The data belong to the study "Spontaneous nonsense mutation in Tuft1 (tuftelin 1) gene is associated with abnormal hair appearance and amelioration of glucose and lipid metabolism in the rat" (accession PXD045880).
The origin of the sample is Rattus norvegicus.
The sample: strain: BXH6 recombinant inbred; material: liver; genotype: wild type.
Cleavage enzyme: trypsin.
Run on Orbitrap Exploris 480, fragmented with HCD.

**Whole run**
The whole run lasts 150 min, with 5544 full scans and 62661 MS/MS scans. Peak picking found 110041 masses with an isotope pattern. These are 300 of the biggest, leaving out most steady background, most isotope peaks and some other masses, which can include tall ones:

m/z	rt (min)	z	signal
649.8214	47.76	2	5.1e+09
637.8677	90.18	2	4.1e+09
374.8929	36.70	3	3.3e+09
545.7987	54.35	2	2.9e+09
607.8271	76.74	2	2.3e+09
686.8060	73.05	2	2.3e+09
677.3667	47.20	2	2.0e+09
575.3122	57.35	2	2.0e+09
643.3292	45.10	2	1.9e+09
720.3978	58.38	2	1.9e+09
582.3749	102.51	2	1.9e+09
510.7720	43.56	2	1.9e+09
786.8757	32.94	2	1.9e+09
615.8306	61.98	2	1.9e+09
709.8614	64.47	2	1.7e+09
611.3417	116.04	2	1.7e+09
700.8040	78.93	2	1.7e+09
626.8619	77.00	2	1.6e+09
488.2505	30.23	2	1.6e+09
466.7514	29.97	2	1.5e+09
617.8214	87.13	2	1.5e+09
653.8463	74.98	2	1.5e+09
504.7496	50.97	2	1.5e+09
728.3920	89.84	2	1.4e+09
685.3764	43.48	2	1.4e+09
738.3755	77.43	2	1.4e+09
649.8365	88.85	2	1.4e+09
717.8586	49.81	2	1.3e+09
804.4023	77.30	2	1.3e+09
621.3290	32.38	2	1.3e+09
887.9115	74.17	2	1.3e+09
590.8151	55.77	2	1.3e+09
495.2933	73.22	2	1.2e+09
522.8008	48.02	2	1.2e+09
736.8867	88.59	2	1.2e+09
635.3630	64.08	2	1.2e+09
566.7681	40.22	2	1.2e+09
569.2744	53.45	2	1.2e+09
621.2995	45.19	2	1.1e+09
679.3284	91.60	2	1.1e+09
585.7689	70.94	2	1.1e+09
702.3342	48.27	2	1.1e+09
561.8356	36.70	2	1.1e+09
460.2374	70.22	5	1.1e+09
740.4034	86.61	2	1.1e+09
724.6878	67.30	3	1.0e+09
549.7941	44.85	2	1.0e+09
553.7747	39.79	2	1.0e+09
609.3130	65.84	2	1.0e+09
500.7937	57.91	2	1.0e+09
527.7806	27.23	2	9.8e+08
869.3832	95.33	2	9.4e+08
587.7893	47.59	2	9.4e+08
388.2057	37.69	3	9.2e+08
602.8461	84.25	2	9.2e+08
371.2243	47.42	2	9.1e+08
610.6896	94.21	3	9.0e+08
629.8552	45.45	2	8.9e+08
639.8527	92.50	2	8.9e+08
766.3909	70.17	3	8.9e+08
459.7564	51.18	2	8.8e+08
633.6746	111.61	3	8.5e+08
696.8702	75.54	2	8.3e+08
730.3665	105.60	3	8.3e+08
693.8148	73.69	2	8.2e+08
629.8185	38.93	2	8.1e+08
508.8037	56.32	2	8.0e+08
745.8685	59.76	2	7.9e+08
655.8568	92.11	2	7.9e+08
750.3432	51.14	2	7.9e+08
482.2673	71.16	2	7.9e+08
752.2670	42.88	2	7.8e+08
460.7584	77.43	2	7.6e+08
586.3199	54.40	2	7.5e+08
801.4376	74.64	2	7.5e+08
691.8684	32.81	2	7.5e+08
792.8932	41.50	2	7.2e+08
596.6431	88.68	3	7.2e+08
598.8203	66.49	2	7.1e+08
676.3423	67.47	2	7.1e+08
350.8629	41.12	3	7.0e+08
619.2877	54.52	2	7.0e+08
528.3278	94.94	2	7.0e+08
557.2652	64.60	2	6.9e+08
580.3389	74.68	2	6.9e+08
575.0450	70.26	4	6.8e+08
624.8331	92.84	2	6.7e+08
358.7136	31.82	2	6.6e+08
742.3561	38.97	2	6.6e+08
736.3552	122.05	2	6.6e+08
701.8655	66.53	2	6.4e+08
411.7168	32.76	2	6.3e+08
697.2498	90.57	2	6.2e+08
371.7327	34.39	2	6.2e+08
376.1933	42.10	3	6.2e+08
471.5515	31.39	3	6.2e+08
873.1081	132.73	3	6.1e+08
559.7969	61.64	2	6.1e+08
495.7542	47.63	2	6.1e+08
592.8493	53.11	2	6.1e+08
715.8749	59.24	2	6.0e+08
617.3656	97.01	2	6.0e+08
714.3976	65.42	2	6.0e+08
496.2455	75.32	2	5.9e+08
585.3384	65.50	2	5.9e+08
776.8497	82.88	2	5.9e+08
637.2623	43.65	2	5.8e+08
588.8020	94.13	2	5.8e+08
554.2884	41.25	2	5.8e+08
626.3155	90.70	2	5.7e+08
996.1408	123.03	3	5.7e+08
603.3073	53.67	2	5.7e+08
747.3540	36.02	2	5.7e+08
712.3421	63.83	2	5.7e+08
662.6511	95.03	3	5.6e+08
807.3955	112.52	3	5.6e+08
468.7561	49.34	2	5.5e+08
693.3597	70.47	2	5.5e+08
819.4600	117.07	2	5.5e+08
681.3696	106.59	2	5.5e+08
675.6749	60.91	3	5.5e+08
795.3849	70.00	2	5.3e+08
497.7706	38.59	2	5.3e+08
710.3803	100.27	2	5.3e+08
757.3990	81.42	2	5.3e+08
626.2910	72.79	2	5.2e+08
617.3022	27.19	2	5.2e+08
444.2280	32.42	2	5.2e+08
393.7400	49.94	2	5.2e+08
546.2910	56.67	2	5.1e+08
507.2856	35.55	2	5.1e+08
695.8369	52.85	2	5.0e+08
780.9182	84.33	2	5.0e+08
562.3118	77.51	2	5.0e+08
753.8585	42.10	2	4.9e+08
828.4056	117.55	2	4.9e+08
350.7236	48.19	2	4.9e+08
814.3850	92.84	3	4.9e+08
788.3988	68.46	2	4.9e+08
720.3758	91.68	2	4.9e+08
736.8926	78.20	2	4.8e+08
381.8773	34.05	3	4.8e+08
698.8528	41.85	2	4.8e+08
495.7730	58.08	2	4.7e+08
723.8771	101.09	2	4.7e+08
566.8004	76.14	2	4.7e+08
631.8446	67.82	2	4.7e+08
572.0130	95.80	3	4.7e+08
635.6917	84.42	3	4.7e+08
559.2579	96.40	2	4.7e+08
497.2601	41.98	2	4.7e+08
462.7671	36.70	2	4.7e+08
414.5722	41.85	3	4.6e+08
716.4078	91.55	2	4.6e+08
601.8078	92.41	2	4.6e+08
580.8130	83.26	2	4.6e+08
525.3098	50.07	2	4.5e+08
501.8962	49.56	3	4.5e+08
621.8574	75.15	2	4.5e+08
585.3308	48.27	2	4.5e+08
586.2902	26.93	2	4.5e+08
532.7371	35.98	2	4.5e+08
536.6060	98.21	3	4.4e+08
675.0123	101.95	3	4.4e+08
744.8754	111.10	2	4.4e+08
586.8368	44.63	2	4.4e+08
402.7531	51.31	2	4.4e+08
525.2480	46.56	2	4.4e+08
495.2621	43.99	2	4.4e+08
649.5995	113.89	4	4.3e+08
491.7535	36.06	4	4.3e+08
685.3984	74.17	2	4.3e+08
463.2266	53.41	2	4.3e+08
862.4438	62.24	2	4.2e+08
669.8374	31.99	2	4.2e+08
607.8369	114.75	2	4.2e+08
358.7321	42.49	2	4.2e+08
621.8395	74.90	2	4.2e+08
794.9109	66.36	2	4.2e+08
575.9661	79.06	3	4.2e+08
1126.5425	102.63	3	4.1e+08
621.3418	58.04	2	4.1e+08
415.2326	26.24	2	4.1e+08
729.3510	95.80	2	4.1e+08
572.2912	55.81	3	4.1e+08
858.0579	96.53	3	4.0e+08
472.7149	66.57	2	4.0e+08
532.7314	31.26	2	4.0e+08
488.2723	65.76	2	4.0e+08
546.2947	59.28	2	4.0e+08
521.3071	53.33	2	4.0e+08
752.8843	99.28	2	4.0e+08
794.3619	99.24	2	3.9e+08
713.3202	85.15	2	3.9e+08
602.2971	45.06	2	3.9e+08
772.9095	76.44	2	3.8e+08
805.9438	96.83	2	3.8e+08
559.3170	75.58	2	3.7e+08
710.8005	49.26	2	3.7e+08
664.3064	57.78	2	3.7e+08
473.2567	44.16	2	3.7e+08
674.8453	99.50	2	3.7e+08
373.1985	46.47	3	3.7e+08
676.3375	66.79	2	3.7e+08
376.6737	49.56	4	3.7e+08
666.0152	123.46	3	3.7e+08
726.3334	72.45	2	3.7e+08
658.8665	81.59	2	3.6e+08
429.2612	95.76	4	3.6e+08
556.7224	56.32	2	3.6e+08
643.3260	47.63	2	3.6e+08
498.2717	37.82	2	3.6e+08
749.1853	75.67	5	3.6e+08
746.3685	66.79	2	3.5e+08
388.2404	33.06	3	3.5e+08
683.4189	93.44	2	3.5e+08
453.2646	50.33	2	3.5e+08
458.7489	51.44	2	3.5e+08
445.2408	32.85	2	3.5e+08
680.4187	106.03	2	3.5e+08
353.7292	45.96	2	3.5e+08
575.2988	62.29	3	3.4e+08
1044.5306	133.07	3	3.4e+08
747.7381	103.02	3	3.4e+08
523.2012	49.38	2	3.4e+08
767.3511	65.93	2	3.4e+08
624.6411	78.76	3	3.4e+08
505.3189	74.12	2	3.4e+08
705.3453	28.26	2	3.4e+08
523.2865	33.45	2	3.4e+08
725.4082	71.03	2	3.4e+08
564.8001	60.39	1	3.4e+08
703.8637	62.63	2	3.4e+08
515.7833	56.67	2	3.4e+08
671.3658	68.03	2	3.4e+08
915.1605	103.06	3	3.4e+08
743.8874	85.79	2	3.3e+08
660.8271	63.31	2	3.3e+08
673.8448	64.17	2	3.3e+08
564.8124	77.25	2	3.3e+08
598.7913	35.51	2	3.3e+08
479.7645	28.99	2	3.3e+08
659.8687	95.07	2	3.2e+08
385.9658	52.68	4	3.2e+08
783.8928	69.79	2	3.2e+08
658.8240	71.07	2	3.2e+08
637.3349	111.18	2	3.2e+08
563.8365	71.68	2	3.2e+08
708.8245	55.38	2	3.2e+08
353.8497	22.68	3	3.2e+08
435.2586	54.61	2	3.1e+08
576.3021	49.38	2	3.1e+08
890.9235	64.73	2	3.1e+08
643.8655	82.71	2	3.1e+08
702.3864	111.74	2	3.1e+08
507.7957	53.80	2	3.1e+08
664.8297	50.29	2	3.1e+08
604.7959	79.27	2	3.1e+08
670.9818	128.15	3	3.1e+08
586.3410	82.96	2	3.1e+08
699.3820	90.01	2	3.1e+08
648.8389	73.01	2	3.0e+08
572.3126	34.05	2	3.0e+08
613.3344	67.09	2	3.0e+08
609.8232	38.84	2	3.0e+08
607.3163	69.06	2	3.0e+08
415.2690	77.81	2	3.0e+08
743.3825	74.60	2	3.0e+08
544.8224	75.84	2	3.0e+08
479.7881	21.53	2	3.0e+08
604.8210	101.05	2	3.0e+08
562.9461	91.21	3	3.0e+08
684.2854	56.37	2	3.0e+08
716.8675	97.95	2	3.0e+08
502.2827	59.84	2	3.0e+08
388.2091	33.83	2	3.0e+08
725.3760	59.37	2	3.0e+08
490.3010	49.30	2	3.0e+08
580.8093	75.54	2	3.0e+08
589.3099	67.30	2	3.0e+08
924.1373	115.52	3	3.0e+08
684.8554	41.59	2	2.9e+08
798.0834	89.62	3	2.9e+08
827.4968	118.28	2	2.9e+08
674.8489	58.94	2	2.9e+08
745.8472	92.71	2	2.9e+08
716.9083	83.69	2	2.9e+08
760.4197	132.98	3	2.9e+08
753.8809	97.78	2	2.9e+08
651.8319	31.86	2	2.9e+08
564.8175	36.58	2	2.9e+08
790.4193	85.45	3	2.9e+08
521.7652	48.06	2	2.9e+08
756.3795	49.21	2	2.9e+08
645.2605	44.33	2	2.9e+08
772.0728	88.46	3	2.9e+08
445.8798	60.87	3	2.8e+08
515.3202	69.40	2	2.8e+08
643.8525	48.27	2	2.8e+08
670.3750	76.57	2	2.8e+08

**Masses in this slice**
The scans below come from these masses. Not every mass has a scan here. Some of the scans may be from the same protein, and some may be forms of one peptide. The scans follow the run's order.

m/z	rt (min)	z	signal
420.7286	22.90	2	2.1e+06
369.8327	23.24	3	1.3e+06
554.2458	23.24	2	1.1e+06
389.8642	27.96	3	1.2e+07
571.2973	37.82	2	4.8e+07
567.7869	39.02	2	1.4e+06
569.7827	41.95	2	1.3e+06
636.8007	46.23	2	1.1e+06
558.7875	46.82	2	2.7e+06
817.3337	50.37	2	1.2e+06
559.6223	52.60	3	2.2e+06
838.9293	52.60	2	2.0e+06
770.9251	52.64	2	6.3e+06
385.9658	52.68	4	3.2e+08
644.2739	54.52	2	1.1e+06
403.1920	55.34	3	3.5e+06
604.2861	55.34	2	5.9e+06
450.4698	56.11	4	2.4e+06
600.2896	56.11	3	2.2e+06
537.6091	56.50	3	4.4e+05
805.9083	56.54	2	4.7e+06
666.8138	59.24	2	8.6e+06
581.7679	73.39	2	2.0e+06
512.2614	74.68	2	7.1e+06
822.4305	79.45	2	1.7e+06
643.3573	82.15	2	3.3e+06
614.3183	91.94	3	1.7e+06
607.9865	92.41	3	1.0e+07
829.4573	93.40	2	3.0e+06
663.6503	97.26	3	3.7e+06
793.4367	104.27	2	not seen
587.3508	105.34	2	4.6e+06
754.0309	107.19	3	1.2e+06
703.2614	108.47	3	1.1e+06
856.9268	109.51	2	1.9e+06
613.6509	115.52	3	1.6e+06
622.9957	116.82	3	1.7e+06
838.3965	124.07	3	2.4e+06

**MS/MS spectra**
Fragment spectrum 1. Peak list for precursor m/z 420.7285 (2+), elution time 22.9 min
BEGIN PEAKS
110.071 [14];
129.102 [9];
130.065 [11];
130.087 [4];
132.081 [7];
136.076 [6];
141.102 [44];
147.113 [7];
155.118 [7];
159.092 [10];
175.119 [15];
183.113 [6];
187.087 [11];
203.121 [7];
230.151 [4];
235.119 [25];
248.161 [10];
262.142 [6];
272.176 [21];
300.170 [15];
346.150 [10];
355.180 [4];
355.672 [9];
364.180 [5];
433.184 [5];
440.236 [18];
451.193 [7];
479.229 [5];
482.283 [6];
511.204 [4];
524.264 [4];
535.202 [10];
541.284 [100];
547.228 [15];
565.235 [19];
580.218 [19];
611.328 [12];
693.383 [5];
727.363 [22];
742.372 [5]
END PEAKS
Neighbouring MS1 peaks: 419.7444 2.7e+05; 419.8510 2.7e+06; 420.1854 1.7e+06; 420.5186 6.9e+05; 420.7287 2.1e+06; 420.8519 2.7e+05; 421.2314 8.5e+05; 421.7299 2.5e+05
Peptide: LWTGAHR (95%)
Assignments: imm H (110.071), imm W (159.092), y1 (175.119), y5-H2O^2 (262.142), a2 (272.176), b2 (300.170), y6-H2O^2 (355.180), y6-NH3^2 (355.672), y4 (440.236), y5 (541.284), y6 (727.363)

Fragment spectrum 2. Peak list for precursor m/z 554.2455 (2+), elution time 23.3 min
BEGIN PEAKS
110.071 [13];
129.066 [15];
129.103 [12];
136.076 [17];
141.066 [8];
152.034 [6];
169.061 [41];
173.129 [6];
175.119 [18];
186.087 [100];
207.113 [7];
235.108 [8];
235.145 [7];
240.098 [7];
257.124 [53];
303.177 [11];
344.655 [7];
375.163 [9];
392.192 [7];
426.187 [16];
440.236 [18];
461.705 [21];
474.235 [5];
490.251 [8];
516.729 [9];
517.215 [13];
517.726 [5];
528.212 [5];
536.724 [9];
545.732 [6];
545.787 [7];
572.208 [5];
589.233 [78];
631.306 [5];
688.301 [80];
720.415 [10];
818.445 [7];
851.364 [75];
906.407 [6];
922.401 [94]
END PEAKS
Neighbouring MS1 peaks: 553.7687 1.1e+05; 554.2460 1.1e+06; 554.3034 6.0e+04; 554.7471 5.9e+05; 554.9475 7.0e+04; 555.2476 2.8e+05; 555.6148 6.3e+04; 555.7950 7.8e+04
Peptide: GQAYVC[+45.9877]HQR (99%)
Assignments: imm H (110.071), imm Y (136.076), b2-NH3 (169.061), y1 (175.119), b2 (186.087), internal AY-CO (207.113), internal AY (235.108), b3-NH3 (240.098), b3 (257.124), y2 (303.177), y5^2 (344.655), y6^2 (426.187), y3 (440.236), y7^2 (461.705), y8-NH3^2 (517.215), precursor-NH3^2 (545.732), y4-NH3 (572.208), y4 (589.233), y5 (688.301), y6 (851.364), y7 (922.401)

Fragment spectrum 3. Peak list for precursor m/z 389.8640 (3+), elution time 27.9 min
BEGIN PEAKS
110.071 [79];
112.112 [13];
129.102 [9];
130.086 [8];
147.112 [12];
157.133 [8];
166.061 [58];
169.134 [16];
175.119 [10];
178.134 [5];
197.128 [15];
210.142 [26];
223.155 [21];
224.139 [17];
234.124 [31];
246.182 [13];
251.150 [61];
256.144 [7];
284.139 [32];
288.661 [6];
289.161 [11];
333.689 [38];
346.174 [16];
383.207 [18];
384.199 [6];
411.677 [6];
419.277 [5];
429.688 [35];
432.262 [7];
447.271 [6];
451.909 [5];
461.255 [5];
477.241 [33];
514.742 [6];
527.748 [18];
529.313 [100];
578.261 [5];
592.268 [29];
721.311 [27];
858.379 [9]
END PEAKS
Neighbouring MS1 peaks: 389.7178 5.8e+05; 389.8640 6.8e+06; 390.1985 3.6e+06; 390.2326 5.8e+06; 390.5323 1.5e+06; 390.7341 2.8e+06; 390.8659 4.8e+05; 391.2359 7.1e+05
Peptide: LWIYDTSNR (90%)
Assignments: y1 (175.119), y2 (289.161), y4 (477.241), y8^2 (527.748), y5 (592.268)

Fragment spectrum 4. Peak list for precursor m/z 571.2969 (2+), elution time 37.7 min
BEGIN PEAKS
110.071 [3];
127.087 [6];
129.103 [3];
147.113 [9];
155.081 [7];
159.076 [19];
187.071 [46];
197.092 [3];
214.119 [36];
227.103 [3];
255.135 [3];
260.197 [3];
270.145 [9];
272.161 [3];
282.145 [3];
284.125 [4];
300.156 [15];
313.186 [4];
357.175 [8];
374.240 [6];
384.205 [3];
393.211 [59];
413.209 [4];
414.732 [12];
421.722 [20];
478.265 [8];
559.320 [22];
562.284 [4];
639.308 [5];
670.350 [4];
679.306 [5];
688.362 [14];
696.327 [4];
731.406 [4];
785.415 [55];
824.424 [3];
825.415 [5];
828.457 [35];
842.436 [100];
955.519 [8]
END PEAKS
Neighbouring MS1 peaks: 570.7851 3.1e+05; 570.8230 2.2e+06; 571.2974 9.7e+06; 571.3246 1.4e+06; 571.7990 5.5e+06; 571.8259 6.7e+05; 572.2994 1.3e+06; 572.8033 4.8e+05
Peptide: DALGPEGQNIK (99%)
Assignments: internal GP-CO (127.087), y1-H2O (129.103), y1 (147.113), internal GP (155.081), a2 (159.076), b2 (187.071), internal PE (227.103), y2 (260.197), a3 (272.161), b3-H2O (282.145), internal GPE (284.125), b3 (300.156), b4 (357.175), y3 (374.240), y7-H2O^2 (384.205), y7^2 (393.211), y8-NH3^2 (413.209), y8^2 (421.722), y9^2 (478.265), y5 (559.320), internal PEGQNI (639.308), y6-H2O (670.350), y6 (688.362), y7 (785.415), y8-H2O (824.424), y8-NH3 (825.415), y8 (842.436), y9 (955.519)

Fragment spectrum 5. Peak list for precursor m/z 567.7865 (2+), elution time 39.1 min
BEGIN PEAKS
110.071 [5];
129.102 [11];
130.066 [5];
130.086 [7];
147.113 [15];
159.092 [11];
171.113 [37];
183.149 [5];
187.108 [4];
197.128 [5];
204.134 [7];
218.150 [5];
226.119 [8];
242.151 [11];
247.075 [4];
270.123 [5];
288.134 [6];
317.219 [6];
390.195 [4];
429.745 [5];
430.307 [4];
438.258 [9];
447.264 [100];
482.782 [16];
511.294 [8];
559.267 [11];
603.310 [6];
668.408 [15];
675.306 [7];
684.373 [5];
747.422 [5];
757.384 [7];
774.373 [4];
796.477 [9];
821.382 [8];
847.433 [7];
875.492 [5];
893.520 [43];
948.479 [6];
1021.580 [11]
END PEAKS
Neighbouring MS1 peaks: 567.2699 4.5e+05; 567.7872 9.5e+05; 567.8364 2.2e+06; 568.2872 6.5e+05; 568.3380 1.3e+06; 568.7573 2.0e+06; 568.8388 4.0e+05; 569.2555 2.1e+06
Peptide: WTYHLTEGK (99%)
Assignments: imm H (110.071), y1-H2O (129.102), y1-NH3 (130.086), y1 (147.113), imm W (159.092), y2-NH3 (187.108), y2 (204.134), b2-H2O (270.123), b2 (288.134), precursor-NH3^2 (559.267), y6 (684.373), y7 (847.433), y8 (948.479)
Likely co-fragmented peptide: LGAPQTHLGLK [z=2] - b2 (171.113), b3 (242.151), y3 (317.219), y6 (668.408), y8 (893.520), y10 (1021.580)

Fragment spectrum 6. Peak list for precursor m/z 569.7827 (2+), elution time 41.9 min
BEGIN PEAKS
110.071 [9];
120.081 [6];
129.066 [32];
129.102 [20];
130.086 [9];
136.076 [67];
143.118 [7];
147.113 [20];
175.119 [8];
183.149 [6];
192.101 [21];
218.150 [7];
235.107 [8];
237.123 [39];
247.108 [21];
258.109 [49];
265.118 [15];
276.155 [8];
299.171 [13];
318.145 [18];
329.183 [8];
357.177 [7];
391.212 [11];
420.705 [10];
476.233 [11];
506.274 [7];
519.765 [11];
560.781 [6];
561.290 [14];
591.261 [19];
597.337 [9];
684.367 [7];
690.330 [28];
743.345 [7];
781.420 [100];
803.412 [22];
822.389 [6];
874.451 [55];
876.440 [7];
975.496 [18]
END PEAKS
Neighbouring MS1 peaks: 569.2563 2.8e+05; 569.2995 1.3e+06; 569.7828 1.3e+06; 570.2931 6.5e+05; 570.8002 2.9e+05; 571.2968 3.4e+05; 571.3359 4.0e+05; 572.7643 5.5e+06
Peptide: YTALVDAEEK (90%)
Assignments: y1-H2O (129.102), y1-NH3 (130.086), imm Y (136.076), y1 (147.113), a2 (237.123), b2-H2O (247.108), b2 (265.118), y2 (276.155), b3-H2O (318.145), y4 (476.233), precursor-H2O^2 (560.781), y5 (591.261), y6 (690.330), y7 (803.412), y8 (874.451), y9 (975.496)

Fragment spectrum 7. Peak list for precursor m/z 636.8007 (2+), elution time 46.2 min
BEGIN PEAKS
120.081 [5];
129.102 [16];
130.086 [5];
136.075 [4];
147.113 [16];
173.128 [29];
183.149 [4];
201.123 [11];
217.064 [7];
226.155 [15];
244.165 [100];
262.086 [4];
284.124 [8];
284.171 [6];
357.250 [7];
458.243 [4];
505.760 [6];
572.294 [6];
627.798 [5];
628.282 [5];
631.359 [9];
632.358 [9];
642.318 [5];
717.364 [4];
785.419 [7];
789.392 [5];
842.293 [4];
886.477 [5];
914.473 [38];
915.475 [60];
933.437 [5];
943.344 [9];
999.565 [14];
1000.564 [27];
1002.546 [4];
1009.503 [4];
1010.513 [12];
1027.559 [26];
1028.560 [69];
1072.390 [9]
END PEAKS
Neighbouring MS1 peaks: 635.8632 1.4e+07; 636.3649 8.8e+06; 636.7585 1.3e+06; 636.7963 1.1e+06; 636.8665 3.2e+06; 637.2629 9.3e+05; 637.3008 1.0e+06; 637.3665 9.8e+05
Peptide: [-17.0265]-QDGSLFHQETK (90%)
Assignments: imm F (120.081), y1-H2O (129.102), y1-NH3 (130.086), y1 (147.113), precursor-H2O^2 (627.798), precursor-NH3^2 (628.282), y5 (642.318), y6 (789.392)

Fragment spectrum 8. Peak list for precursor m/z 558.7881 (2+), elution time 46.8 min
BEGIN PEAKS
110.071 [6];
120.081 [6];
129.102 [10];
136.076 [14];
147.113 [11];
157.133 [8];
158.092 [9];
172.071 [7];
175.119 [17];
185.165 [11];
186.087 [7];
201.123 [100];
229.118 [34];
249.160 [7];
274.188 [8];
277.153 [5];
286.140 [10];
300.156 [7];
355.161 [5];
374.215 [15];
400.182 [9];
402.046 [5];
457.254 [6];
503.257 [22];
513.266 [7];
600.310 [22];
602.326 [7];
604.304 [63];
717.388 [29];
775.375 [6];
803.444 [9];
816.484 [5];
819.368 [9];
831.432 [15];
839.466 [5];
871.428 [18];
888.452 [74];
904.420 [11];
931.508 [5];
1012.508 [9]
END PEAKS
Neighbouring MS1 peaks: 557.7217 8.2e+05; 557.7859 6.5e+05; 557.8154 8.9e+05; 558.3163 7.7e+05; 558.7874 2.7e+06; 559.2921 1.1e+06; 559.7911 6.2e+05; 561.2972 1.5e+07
Peptide: DLGNLTEAQR (99%)
Assignments: y1-NH3 (158.092), internal GN (172.071), y1 (175.119), a2 (201.123), b2 (229.118), b3 (286.140), y3 (374.215), b4 (400.182), y4 (503.257), b5 (513.266), y5 (604.304), y6 (717.388), y7 (831.432), y8-NH3 (871.428), y8 (888.452)

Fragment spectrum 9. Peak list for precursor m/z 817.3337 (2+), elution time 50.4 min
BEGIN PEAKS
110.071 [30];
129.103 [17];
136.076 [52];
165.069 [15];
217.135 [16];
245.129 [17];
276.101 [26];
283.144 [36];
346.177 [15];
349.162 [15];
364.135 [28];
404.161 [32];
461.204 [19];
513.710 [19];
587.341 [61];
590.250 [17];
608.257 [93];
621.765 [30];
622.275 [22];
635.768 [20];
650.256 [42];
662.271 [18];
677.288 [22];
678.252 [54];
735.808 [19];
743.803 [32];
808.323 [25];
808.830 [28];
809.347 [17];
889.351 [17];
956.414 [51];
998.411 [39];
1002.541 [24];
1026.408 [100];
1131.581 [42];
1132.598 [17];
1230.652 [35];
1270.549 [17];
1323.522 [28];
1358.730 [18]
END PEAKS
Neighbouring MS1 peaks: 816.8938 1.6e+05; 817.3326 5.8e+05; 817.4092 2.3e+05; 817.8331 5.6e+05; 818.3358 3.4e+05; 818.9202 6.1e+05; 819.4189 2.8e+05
Peptide: YFDDHPNHPFTDE (99%)
Assignments: imm H (110.071), imm Y (136.076), internal PF-CO (217.135), internal PF (245.129), a2 (283.144), internal PFT (346.177), internal HPN (349.162), y3 (364.135), internal PFTD (461.204), b8^2 (513.710), y5-H2O (590.250), y5 (608.257), b10^2 (635.768), a5 (650.256), y11^2 (662.271), b11-H2O^2 (677.288), b5 (678.252), y12^2 (735.808), b12^2 (743.803), precursor-H2O^2 (808.323), precursor-NH3^2 (808.830), b7 (889.351), y8 (956.414), a8 (998.411), b8 (1026.408), y11 (1323.522)

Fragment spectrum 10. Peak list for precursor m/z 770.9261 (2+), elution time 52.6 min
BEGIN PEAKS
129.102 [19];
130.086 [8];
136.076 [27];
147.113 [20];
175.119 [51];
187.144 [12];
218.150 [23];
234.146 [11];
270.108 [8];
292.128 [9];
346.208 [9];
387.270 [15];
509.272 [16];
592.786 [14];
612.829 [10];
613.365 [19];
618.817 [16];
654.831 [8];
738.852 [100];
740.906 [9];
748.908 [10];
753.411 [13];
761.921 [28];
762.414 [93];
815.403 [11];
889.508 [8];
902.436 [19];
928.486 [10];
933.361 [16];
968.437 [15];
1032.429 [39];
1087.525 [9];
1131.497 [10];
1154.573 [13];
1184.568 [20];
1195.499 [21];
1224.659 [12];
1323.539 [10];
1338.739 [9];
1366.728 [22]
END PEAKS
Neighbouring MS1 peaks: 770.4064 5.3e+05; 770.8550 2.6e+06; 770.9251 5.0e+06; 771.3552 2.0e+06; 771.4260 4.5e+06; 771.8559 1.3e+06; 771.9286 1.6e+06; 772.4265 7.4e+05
Peptide: LWSTFHRPELVR (90%)
Assignments: y1 (175.119), y3 (387.270), y10-NH3^2 (612.829), y5 (613.365), precursor-H2O^2 (761.921), precursor-NH3^2 (762.414), y7-NH3 (889.508), b7 (928.486), b9 (1154.573), y10-NH3 (1224.659), a11 (1338.739), b11 (1366.728)

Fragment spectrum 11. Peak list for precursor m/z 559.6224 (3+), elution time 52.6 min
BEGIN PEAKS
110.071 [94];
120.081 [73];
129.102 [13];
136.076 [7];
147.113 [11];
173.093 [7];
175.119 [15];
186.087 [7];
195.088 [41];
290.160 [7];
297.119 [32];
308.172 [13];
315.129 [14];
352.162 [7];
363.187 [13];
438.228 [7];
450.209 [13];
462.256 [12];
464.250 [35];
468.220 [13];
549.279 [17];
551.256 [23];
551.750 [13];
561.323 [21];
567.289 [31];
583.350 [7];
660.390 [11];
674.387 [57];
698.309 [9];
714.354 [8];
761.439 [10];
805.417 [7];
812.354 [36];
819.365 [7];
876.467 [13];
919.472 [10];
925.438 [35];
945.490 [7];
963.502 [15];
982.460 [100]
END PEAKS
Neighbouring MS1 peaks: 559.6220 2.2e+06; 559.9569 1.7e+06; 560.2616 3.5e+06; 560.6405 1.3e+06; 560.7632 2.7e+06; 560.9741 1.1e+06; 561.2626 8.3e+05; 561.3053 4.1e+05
Peptide: HASATVFSDTVVVSEK (99%)
Assignments: imm H (110.071), imm F (120.081), y1-H2O (129.102), y1 (147.113), y3-H2O^2 (173.093), y3 (363.187), b5-H2O (450.209), y4 (462.256), b5 (468.220), b6-H2O (549.279), y5 (561.323), b6 (567.289), y6 (660.390), b7 (714.354), y7 (761.439), y8 (876.467), y9-H2O (945.490), y9 (963.502)
Likely co-fragmented peptide: HGINC[+45.9877]FINR [z=2] - y1 (175.119), b2 (195.088), b3 (308.172), y5 (698.309), y6 (812.354), y7 (925.438), y8 (982.460)

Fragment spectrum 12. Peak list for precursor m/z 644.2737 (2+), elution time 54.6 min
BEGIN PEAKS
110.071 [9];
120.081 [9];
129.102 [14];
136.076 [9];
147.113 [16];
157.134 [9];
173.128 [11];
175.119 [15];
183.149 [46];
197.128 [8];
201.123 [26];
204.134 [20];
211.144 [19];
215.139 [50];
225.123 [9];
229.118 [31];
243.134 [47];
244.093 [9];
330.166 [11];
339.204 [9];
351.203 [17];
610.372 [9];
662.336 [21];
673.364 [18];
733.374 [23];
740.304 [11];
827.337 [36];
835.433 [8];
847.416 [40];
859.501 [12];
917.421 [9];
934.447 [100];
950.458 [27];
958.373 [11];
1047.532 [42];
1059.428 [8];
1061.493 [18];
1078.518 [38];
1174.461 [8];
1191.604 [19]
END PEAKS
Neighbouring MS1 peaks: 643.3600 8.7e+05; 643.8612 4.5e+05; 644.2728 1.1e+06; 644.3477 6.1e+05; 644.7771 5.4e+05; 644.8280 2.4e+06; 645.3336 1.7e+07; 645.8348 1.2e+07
Peptide: LDTMSTTC[+45.9877]VDR (99%)
Assignments: y1 (175.119), a2 (201.123), b2 (229.118), b3 (330.166), y6 (740.304), y7 (827.337), y8 (958.373), y9 (1059.428), y10 (1174.461)

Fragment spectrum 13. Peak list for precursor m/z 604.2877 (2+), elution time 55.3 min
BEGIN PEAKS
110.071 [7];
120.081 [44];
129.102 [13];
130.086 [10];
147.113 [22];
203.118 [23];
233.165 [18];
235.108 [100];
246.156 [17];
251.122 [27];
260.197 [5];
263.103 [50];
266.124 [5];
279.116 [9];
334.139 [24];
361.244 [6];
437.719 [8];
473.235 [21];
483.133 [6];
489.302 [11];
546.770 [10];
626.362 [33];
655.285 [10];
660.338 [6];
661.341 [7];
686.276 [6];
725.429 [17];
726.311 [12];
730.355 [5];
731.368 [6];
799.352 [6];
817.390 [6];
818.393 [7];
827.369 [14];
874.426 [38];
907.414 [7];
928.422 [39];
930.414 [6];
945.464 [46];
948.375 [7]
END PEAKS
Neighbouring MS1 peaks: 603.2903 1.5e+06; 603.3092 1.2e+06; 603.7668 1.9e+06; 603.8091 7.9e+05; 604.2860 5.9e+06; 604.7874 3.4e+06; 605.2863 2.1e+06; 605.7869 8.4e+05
Peptide: DFAC[+45.9877]VHQTLK (99%)
Assignments: imm H (110.071), imm F (120.081), y1-H2O (129.102), y1-NH3 (130.086), y1 (147.113), a2 (235.108), y2 (260.197), b2 (263.103), internal HQ (266.124), b3 (334.139), y3 (361.244), y7^2 (437.719), y8^2 (473.235), b4 (483.133), y4 (489.302), y9^2 (546.770), y5 (626.362), y6 (725.429), y7 (874.426), y8 (945.464), b8 (948.375)

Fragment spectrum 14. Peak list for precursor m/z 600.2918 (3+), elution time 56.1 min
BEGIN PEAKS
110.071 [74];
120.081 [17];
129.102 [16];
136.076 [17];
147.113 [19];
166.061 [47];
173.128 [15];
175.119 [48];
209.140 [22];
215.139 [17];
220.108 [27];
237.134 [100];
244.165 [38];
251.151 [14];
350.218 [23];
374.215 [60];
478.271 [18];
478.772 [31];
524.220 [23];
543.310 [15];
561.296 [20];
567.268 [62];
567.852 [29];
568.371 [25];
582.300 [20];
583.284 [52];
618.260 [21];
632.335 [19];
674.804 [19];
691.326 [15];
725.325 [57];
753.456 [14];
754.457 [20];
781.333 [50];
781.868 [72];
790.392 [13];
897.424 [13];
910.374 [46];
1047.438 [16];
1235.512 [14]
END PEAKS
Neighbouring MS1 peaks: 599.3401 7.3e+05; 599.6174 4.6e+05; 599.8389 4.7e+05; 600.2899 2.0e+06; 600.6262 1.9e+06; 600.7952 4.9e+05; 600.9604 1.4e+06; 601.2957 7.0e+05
Peptide: VHITLSTHEC[+45.9877]AGLSER (99%)
Assignments: imm H (110.071), y1 (175.119), a2 (209.140), internal IT (215.139), b2 (237.134), internal HI (251.151), b3 (350.218), y9^2 (524.220), y5 (561.296), y15^3 (567.268), y11^2 (618.260), y6 (632.335), y12^2 (674.804), y13^2 (725.325), y7 (781.333), y14^2 (781.868), y8 (910.374), y9 (1047.438), y11 (1235.512)

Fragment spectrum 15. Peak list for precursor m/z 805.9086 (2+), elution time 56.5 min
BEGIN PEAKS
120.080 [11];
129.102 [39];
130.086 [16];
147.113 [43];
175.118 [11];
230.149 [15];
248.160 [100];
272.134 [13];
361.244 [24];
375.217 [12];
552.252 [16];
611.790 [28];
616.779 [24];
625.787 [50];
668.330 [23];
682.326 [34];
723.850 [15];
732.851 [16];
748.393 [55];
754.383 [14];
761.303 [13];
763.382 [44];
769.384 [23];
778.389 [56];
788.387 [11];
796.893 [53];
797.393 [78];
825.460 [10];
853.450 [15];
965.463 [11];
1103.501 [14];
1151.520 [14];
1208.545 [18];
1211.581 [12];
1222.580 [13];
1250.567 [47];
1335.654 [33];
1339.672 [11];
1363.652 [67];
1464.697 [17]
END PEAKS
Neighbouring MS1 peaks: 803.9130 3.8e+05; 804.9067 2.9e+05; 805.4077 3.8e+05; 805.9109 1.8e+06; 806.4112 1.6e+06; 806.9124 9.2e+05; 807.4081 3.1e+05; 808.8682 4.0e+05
Peptide: DRKPEQVC[+45.9877]TFITK (99%)
Assignments: imm F (120.080), y1-H2O (129.102), y1-NH3 (130.086), y1 (147.113), y2-H2O (230.149), y2 (248.160), b2 (272.134), y3 (361.244), b9^2 (552.252), b10-H2O^2 (616.779), b10^2 (625.787), b11^2 (682.326), b12-H2O^2 (723.850), b12^2 (732.851), y12^2 (748.393), b6 (754.383), precursor-H2O^2 (796.893), precursor-NH3^2 (797.393), a7 (825.460), b7 (853.450), b9 (1103.501), y10 (1211.581), b10 (1250.567), a11 (1335.654), y11 (1339.672), b11 (1363.652), b12 (1464.697)

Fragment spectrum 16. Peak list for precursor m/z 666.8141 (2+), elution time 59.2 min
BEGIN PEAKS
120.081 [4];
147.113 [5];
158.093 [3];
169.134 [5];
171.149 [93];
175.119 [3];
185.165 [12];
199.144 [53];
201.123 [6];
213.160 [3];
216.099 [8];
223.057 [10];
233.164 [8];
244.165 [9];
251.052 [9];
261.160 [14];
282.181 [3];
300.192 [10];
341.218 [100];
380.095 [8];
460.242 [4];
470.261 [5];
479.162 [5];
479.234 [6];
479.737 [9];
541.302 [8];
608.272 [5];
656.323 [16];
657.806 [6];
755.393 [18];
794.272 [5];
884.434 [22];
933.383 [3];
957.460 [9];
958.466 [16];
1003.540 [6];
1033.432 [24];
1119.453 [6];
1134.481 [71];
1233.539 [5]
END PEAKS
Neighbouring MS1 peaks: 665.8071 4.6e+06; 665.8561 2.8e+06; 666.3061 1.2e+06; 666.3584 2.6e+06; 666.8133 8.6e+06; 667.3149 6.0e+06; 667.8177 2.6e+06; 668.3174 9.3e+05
Peptide: VVTC[+45.9877]EVDAEPPK (99%)
Assignments: y1 (147.113), a2 (171.149), b2 (199.144), internal VT (201.123), internal TC[+45.9877]-CO (223.057), y2 (244.165), internal TC[+45.9877] (251.052), b3-H2O (282.181), b3 (300.192), y3 (341.218), internal TC[+45.9877]E (380.095), y4 (470.261), internal VTC[+45.9877]E (479.162), y5 (541.302), y11-H2O^2 (608.272), y6 (656.323), precursor-H2O^2 (657.806), y7 (755.393), y8 (884.434), y9 (1033.432), y10 (1134.481), y11 (1233.539)

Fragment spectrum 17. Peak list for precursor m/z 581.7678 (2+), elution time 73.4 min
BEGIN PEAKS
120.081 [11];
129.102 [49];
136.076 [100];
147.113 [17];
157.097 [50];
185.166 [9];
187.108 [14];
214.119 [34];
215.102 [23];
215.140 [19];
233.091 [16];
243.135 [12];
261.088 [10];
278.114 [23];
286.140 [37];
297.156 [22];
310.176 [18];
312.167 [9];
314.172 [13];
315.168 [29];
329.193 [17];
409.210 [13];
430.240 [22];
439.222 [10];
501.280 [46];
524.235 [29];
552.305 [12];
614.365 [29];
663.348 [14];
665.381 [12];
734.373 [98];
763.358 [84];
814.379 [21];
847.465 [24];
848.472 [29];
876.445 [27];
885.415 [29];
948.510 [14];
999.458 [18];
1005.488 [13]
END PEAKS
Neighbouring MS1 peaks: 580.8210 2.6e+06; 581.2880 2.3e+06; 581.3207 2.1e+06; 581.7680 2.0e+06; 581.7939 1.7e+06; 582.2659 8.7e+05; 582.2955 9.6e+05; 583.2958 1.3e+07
Peptide: YNAC[+45.9877]ILEYK (99%)
Assignments: y1-H2O (129.102), imm Y (136.076), y1 (147.113), b2-NH3 (261.088), b2 (278.114), y2 (310.176), y3 (439.222), y4 (552.305), y5 (665.381), y6 (814.379), y7 (885.415), y8 (999.458)

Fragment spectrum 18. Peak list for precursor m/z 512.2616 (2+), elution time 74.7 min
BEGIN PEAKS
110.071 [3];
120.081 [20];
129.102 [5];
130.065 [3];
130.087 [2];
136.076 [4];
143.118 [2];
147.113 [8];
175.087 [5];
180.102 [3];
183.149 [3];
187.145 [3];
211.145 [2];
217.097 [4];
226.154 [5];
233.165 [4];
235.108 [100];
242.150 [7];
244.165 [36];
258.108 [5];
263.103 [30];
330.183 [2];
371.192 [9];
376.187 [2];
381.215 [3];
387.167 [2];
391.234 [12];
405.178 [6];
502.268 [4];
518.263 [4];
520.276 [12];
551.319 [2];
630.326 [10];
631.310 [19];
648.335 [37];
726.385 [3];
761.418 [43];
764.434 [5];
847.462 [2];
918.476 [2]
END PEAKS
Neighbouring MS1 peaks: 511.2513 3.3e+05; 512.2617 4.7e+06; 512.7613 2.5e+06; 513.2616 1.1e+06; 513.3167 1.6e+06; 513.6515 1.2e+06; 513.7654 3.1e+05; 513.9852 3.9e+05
Peptide: DFIQEFPK (99%)
Assignments: imm F (120.081), y1-H2O (129.102), y1-NH3 (130.087), y1 (147.113), y2-H2O (226.154), a2 (235.108), internal IQ (242.150), y2 (244.165), internal QE (258.108), b2 (263.103), internal IQE (371.192), b3 (376.187), y6^2 (381.215), internal QEF-H2O (387.167), y3 (391.234), internal QEF (405.178), y4-H2O (502.268), internal FIQE (518.263), y4 (520.276), y5-H2O (630.326), y5-NH3 (631.310), y5 (648.335), y6 (761.418)

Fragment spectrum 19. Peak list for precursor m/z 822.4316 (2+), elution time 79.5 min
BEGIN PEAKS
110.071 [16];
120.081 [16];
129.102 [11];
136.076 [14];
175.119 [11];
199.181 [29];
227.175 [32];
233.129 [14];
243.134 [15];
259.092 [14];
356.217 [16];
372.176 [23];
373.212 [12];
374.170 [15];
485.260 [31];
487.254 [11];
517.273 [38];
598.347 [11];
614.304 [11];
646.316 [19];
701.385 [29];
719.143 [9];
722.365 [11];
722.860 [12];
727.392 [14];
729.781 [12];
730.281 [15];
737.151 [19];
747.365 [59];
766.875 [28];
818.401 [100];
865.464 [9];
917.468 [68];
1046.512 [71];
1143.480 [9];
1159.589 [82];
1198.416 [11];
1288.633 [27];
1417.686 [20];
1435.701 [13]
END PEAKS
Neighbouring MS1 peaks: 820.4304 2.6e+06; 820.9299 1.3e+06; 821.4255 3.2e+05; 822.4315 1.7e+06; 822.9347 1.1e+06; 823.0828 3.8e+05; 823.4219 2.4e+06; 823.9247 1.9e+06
Peptide: LLEELEVATEPTGSR (99%)
Assignments: y1 (175.119), a2 (199.181), b2 (227.175), internal LE (243.134), internal EE (259.092), b3 (356.217), internal LEE (372.176), b4 (485.260), y5 (517.273), b5 (598.347), y6 (646.316), b6 (727.392), y7 (747.365), y8 (818.401), y9 (917.468), y10 (1046.512), y11 (1159.589), y12 (1288.633), y13 (1417.686)

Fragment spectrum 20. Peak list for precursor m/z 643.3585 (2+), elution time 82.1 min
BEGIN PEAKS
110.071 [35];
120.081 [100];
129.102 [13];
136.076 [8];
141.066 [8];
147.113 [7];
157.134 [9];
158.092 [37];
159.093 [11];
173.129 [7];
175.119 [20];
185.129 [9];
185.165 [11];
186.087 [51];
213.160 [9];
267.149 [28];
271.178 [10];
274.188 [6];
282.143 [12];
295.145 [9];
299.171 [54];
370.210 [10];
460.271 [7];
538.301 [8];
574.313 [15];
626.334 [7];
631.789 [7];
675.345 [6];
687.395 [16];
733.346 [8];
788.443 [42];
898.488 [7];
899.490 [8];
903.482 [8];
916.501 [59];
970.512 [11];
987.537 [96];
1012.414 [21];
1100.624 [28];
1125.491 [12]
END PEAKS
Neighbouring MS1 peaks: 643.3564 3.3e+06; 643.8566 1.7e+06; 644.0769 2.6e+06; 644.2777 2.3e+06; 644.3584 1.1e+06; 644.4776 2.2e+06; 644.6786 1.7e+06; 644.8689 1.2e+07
Peptide: NALAQTLNWVR (99%)
Assignments: internal AL-CO (157.134), a2 (158.092), imm W (159.093), y1 (175.119), internal AL (185.129), b2 (186.087), a3 (271.178), y2 (274.188), b3-NH3 (282.143), b3 (299.171), b4 (370.210), y3 (460.271), y4 (574.313), y5 (687.395), y6 (788.443), y7-H2O (898.488), y7-H2O M+1 (899.490), y7 (916.501), y8-NH3 (970.512), y8 (987.537), y9 (1100.624)

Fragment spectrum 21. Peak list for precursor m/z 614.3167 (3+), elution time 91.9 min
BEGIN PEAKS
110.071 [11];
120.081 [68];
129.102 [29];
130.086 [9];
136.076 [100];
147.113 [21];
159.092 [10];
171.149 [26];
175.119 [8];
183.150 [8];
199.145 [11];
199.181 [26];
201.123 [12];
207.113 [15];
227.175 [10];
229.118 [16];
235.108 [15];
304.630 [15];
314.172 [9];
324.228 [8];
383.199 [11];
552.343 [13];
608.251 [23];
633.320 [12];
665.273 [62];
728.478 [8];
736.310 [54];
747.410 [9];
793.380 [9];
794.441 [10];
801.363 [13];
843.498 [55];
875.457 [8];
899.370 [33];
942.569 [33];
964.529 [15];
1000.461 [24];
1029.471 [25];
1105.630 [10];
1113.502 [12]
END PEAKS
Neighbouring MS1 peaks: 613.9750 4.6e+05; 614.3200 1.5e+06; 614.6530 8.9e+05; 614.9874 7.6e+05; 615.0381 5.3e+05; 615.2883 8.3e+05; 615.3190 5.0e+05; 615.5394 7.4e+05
Peptide: KYPLLIDVYAGPC[+45.9877]SQK (90%)
Assignments: y1-H2O (129.102), y1-NH3 (130.086), imm Y (136.076), y1 (147.113), internal LL-CO (199.181), internal ID-CO (201.123), internal YA-CO (207.113), internal LL (227.175), internal ID (229.118), internal YA (235.108), y5^2 (304.630), internal PLL (324.228), y5 (608.251), y6 (665.273), y7 (736.310), b7 (843.498), y8 (899.370), b8 (942.569), b9 (1105.630)

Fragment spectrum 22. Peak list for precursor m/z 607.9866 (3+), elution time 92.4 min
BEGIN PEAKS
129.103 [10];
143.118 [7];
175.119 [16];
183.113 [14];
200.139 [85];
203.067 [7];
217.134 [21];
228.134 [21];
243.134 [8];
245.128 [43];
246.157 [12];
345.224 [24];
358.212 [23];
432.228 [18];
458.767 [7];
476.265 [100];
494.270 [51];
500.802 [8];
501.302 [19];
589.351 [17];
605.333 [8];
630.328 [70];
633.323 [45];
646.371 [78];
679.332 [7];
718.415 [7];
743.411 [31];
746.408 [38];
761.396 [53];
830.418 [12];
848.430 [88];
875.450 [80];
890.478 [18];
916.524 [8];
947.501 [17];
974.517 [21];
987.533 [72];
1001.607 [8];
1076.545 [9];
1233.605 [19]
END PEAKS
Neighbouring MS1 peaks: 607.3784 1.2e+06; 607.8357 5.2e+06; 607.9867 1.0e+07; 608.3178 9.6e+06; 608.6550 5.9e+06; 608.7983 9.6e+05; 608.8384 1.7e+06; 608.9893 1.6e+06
Peptide: KFDEILEVSDGIMVAR (99%)
Assignments: y1 (175.119), internal SD (203.067), internal EI (243.134), y2 (246.157), y3 (345.224), y4 (476.265), y5 (589.351), a5 (605.333), b5 (633.323), y6 (646.371), a6 (718.415), b6 (746.408), y7 (761.396), y8-H2O (830.418), y8 (848.430), b7 (875.450), y9 (947.501), b8 (974.517), y10 (1076.545), b11 (1233.605)

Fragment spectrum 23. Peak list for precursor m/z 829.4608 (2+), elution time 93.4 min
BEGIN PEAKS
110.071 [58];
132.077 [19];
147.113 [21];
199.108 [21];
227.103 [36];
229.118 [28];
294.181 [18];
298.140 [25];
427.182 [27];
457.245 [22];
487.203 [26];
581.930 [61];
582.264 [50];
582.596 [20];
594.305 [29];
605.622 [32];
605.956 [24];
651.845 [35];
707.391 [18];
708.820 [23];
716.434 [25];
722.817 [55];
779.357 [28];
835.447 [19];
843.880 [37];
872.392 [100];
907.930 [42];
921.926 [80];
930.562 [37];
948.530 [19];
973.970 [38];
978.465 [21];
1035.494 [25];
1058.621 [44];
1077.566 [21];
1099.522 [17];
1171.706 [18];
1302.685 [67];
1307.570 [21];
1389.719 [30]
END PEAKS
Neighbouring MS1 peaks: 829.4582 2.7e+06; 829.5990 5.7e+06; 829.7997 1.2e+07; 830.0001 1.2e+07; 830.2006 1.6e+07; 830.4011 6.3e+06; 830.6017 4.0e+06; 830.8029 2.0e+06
Peptide: VEEEIQTLSQVLAAK (90%)
Assignments: y1 (147.113), b2 (229.118), b4 (487.203), y7 (716.434), y9 (930.562), y10 (1058.621), y11 (1171.706)

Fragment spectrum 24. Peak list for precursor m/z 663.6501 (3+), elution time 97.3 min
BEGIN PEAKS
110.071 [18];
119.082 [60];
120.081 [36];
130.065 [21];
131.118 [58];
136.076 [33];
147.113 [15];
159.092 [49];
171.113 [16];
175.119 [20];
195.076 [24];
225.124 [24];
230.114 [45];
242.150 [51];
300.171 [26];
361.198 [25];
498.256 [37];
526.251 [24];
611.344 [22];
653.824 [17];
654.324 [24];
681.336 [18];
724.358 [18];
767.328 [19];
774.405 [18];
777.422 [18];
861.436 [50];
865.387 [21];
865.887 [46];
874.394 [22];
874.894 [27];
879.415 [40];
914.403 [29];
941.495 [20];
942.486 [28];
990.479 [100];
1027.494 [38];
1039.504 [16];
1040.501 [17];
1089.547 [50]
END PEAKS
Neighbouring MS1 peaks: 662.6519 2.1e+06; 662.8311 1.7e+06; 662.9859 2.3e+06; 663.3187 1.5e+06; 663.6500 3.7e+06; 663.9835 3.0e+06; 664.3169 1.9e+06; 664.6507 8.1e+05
Peptide: LQQDDNWVESYLHWR (99%)
Assignments: imm H (110.071), imm Y (136.076), imm W (159.092), y1 (175.119), b2-NH3 (225.124), b2 (242.150), y2 (361.198), y3 (498.256), y4 (611.344), y5 (774.405), y6 (861.436), y13-H2O^2 (865.387), y13-NH3^2 (865.887), y13^2 (874.394), y13^2 M+1 (874.894), y7 (990.479), y8 (1089.547)

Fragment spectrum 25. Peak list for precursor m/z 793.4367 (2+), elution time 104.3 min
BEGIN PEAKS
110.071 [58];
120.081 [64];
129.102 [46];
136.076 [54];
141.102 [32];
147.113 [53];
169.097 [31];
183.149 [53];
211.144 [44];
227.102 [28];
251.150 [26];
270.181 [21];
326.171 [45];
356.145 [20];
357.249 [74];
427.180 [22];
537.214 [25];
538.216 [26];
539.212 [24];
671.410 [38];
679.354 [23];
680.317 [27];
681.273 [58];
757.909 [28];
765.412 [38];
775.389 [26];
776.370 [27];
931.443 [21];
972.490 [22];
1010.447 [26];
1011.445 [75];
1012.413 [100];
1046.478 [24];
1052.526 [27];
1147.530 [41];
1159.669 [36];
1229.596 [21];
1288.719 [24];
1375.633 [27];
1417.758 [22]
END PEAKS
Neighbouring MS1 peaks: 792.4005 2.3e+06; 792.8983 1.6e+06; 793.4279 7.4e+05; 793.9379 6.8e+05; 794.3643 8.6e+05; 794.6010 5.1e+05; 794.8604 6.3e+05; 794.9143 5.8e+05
Peptide: APEEFDLLSQVPLK (90%)
Assignments: imm F (120.081), y1-H2O (129.102), a2 (141.102), y1 (147.113), b2 (169.097), internal PEE (356.145), y3 (357.249), b4 (427.180), y6 (671.410), y13^2 (757.909), y10 (1159.669), b11 (1229.596), y11 (1288.719), y12 (1417.758)

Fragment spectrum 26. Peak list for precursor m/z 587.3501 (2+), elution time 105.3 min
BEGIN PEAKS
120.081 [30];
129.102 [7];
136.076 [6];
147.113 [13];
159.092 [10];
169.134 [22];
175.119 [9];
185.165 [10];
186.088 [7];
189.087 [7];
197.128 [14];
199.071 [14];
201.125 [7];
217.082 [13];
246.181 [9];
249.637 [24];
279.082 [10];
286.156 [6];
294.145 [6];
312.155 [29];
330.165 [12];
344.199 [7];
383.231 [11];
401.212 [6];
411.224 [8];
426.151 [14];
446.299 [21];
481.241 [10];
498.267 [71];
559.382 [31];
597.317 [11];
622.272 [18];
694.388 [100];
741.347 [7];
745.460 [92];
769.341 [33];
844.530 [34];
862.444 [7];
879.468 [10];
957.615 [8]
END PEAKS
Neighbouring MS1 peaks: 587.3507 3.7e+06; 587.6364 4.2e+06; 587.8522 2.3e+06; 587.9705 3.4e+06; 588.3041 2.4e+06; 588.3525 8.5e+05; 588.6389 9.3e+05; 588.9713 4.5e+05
Peptide: ESLVWLSLVK (99%)
Assignments: y1-H2O (129.102), y1 (147.113), imm W (159.092), a2 (189.087), b2-H2O (199.071), b2 (217.082), y2 (246.181), b3-H2O (312.155), b3 (330.165), b4-H2O (411.224), y4 (446.299), y5 (559.382), y6 (745.460), y7 (844.530), y8 (957.615)

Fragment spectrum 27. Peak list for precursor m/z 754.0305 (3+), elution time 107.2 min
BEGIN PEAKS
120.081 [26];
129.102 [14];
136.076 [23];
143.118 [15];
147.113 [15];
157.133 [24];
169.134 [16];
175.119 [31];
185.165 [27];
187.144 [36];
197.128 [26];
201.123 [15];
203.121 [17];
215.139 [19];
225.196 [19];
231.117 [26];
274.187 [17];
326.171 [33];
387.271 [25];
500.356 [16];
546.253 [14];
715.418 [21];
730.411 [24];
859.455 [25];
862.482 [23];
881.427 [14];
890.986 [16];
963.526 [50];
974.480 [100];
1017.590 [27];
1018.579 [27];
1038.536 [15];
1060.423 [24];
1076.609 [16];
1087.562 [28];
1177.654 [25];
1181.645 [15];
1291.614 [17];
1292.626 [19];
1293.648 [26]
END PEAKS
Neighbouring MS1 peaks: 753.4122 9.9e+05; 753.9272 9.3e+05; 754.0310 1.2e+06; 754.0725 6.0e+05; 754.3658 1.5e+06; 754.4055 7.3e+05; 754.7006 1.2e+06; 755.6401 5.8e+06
Peptide: AQDMLQEEDLIDEDDILVR (99%)
Assignments: y1 (175.119), y2 (274.187), y3 (387.271), y4 (500.356), y6 (730.411), y7 (859.455), y8 (974.480), b9 (1060.423), y9 (1087.562)
Likely co-fragmented peptide: MVVTLTFGDVVAVR [z=2] - b2 (231.117), y8 (862.482), y9 (963.526), y10 (1076.609), y11 (1177.654)

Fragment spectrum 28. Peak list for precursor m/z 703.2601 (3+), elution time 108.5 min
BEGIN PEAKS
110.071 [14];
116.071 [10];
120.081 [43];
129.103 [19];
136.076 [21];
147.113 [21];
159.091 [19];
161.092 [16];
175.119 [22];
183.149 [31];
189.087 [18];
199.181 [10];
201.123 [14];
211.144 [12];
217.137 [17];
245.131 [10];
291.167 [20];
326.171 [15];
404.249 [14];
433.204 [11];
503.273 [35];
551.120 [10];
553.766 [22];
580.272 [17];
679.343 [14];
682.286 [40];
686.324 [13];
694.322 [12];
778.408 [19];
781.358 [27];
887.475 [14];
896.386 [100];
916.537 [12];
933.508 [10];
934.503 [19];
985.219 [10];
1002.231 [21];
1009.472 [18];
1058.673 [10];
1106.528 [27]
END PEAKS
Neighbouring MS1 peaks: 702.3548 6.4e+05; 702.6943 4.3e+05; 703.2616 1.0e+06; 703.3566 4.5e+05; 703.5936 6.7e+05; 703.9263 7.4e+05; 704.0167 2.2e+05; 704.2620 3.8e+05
Peptide: STNC[+45.9877]C[+45.9877]GDNDPIDVC[+45.9877]EIGSK (99%)
Assignments: y1-H2O (129.103), y1 (147.113), a2 (161.092), internal PI-CO (183.149), b2 (189.087), internal PI (211.144), y3 (291.167), internal DPI (326.171), y4 (404.249), y10^2 (553.766), y6 (682.286), y7 (781.358), y8 (896.386), b9-NH3 (985.219), b9 (1002.231), y9 (1009.472), y10 (1106.528)

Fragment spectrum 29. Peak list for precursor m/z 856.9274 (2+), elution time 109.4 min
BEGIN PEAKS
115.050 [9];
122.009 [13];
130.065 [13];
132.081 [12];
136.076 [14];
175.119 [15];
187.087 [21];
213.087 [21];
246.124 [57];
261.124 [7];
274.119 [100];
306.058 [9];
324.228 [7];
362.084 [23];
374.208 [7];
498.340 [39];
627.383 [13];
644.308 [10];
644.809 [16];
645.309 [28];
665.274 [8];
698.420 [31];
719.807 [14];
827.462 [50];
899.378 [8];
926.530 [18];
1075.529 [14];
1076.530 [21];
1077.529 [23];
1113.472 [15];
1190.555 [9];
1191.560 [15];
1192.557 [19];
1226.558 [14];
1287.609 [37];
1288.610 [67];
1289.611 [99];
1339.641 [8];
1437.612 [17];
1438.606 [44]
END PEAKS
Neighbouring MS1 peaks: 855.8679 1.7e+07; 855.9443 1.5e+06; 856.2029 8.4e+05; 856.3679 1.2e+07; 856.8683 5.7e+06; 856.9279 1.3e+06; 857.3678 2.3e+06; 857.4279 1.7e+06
Peptide: YPLLIDVYAGPC[+45.9877]SQK (90%)
Assignments: imm Y (136.076), b2 (261.124), b3 (374.208), y6 (665.274), y8 (899.378), y10 (1113.472), y11 (1226.558), y12 (1339.641)

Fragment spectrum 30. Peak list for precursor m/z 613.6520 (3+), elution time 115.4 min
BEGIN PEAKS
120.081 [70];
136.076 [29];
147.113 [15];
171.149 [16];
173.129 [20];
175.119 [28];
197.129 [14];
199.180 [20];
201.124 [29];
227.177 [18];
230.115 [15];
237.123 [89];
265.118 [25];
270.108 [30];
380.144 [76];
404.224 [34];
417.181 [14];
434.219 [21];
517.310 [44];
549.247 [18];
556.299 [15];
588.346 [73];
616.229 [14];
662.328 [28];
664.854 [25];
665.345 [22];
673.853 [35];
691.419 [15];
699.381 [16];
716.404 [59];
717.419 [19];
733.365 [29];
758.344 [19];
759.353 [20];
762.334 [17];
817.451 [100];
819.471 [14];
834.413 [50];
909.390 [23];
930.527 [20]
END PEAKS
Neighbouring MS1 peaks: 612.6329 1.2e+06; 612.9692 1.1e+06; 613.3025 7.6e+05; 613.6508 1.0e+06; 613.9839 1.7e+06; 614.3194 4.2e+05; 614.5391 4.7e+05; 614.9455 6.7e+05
Peptide: TYDLPGDFLTQALTQR (99%)
Assignments: imm F (120.081), imm Y (136.076), y1 (175.119), internal TQ (230.115), a2 (237.123), b2 (265.118), internal PGD (270.108), b3 (380.144), y3 (404.224), y4 (517.310), y5 (588.346), y12-H2O^2 (664.854), y12-NH3^2 (665.345), y12^2 (673.853), y6-NH3 (699.381), y6 (716.404), b7 (762.334), y7 (817.451), b8 (909.390), y8 (930.527)

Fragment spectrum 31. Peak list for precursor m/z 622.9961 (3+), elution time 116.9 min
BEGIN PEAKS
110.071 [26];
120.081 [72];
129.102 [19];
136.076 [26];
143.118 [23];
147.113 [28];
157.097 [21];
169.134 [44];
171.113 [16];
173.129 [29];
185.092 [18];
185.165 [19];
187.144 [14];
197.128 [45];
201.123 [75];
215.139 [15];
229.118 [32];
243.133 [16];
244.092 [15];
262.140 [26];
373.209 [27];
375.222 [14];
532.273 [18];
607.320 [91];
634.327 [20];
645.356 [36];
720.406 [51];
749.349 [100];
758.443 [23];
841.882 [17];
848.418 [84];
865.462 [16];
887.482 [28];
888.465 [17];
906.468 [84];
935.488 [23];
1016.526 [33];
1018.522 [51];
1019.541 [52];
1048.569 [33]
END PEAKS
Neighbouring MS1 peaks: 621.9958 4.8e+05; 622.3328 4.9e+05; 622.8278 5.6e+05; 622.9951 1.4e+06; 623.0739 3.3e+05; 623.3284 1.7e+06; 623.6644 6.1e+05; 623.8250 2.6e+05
Peptide: HLQIDIEGLVDQMIDK (99%)
Assignments: imm H (110.071), y1-H2O (129.102), internal GL-CO (143.118), y1 (147.113), internal GL (171.113), internal ID-CO (201.123), internal IE-CO (215.139), internal ID (229.118), internal IE (243.133), internal DQ (244.092), y2 (262.140), y3 (375.222), b5 (607.320), y5 (634.327), b6 (720.406), y6 (749.349), y7 (848.418), y15^2 (865.462), b8-H2O (888.465), b8 (906.468), y9 (1018.522), b9 (1019.541)

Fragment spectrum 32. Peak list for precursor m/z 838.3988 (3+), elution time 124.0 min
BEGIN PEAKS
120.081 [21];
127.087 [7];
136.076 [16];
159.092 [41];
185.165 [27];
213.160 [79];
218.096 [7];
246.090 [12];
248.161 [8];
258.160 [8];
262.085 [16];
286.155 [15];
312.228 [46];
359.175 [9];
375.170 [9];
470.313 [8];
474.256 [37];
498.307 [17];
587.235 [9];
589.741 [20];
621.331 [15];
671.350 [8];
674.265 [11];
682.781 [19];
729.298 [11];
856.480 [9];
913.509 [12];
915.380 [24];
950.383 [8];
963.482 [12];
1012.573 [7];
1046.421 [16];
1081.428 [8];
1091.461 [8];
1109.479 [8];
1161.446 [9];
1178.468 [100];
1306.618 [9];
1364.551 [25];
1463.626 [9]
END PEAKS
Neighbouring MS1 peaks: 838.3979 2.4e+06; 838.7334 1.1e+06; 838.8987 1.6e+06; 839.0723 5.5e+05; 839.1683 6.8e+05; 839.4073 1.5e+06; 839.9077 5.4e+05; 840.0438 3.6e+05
Peptide: NMIPFDQM[+15.9949]TIDDLNEVFPETK (55%) / NM[+15.9949]IPFDQMTIDDLNEVFPETK (30%)
These differ only in where the modification sits.
Assignments (first sequence): imm F (120.081), a2 (218.096), b2 (246.090), y2 (248.161), b3 (359.175), y4 (474.256), y5 (621.331), y8 (963.482), y11 (1306.618)

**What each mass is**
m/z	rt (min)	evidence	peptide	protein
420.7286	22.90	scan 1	LWTGAHR	Lmf2
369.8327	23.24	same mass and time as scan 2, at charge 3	GQAYVC[+45.9877]HQR	Qars1
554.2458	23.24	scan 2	GQAYVC[+45.9877]HQR	Qars1
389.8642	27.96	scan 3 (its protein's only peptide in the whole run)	LWIYDTSNR	RCG64263 (A6KN01) (rests on one peptide)
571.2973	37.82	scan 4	DALGPEGQNIK	Pklr
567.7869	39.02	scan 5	WTYHLTEGK	Apom
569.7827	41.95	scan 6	YTALVDAEEK	Atp5pd
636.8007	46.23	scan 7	[-17.0265]-QDGSLFHQETK	Ktn1
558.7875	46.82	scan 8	DLGNLTEAQR	Stbd1
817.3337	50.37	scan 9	YFDDHPNHPFTDE	Akr1c9
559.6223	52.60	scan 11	HASATVFSDTVVVSEK	Ufl1
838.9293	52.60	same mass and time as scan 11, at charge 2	HASATVFSDTVVVSEK	Ufl1
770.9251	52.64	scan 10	LWSTFHRPELVR	Akr1c9
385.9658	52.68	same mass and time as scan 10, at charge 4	LWSTFHRPELVR	Akr1c9
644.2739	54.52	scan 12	LDTMSTTC[+45.9877]VDR	Ncbp1
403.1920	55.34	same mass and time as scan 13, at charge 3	DFAC[+45.9877]VHQTLK	Serping1
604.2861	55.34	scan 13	DFAC[+45.9877]VHQTLK	Serping1
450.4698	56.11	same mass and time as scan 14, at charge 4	VHITLSTHEC[+45.9877]AGLSER	Pcbd1
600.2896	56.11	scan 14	VHITLSTHEC[+45.9877]AGLSER	Pcbd1
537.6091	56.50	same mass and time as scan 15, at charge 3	DRKPEQVC[+45.9877]TFITK	Dpp4
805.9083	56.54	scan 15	DRKPEQVC[+45.9877]TFITK	Dpp4
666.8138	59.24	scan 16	VVTC[+45.9877]EVDAEPPK	Comtd1
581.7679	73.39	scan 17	YNAC[+45.9877]ILEYK	Ddb1
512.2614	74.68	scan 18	DFIQEFPK	Nubp2
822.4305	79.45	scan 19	LLEELEVATEPTGSR	Igbp1
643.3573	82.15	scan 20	NALAQTLNWVR	Lmf2
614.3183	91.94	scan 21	KYPLLIDVYAGPC[+45.9877]SQK	Dpp4
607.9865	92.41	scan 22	KFDEILEVSDGIMVAR	Pklr
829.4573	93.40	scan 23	VEEEIQTLSQVLAAK	Tpd52
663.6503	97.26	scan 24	LQQDDNWVESYLHWR	Mospd2
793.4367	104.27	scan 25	APEEFDLLSQVPLK	Tmlhe
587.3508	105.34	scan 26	ESLVWLSLVK	Dera
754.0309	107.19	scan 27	AQDMLQEEDLIDEDDILVR	C4
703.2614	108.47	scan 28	STNC[+45.9877]C[+45.9877]GDNDPIDVC[+45.9877]EIGSK	Ppa2
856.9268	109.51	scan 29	YPLLIDVYAGPC[+45.9877]SQK	Dpp4
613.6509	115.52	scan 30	TYDLPGDFLTQALTQR	Ufl1
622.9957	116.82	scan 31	HLQIDIEGLVDQMIDK	Diaph1
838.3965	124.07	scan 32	NMIPFDQM[+15.9949]TIDDLNEVFPETK (site uncertain)	Atp5pd

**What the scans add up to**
- Scans 1 and 20: 2 peptides of Lipase maturation factor 2 (Lmf2, A1L1J9). These scans cover residues 431-437 and 616-626 of its 702 residues.
- Scans 4 and 22: 2 peptides of Pyruvate kinase PKLR (Pklr, P12928). These scans cover residues 299-309 and 322-337 of its 574 residues.
- Scans 6 and 32: 2 peptides of ATP synthase peripheral stalk subunit d, mitochondrial (Atp5pd, P31399). These scans cover residues 86-95 and 124-144 of its 161 residues.
- Scans 9 and 10: 2 peptides of 3-alpha-hydroxysteroid dehydrogenase (Akr1c9, P23457). These scans cover residues 85-96 and 310-322 of its 322 residues.
- Scans 11 and 30: 2 peptides of E3 UFM1-protein ligase 1 (Ufl1, B2GV24). These scans cover residues 145-160 and 352-367 of its 793 residues.
- Scans 15, 21 and 29: 3 peptides of Dipeptidyl peptidase 4 (Dpp4, P14740). These scans cover residues 388-400 and 540-555 of its 767 residues.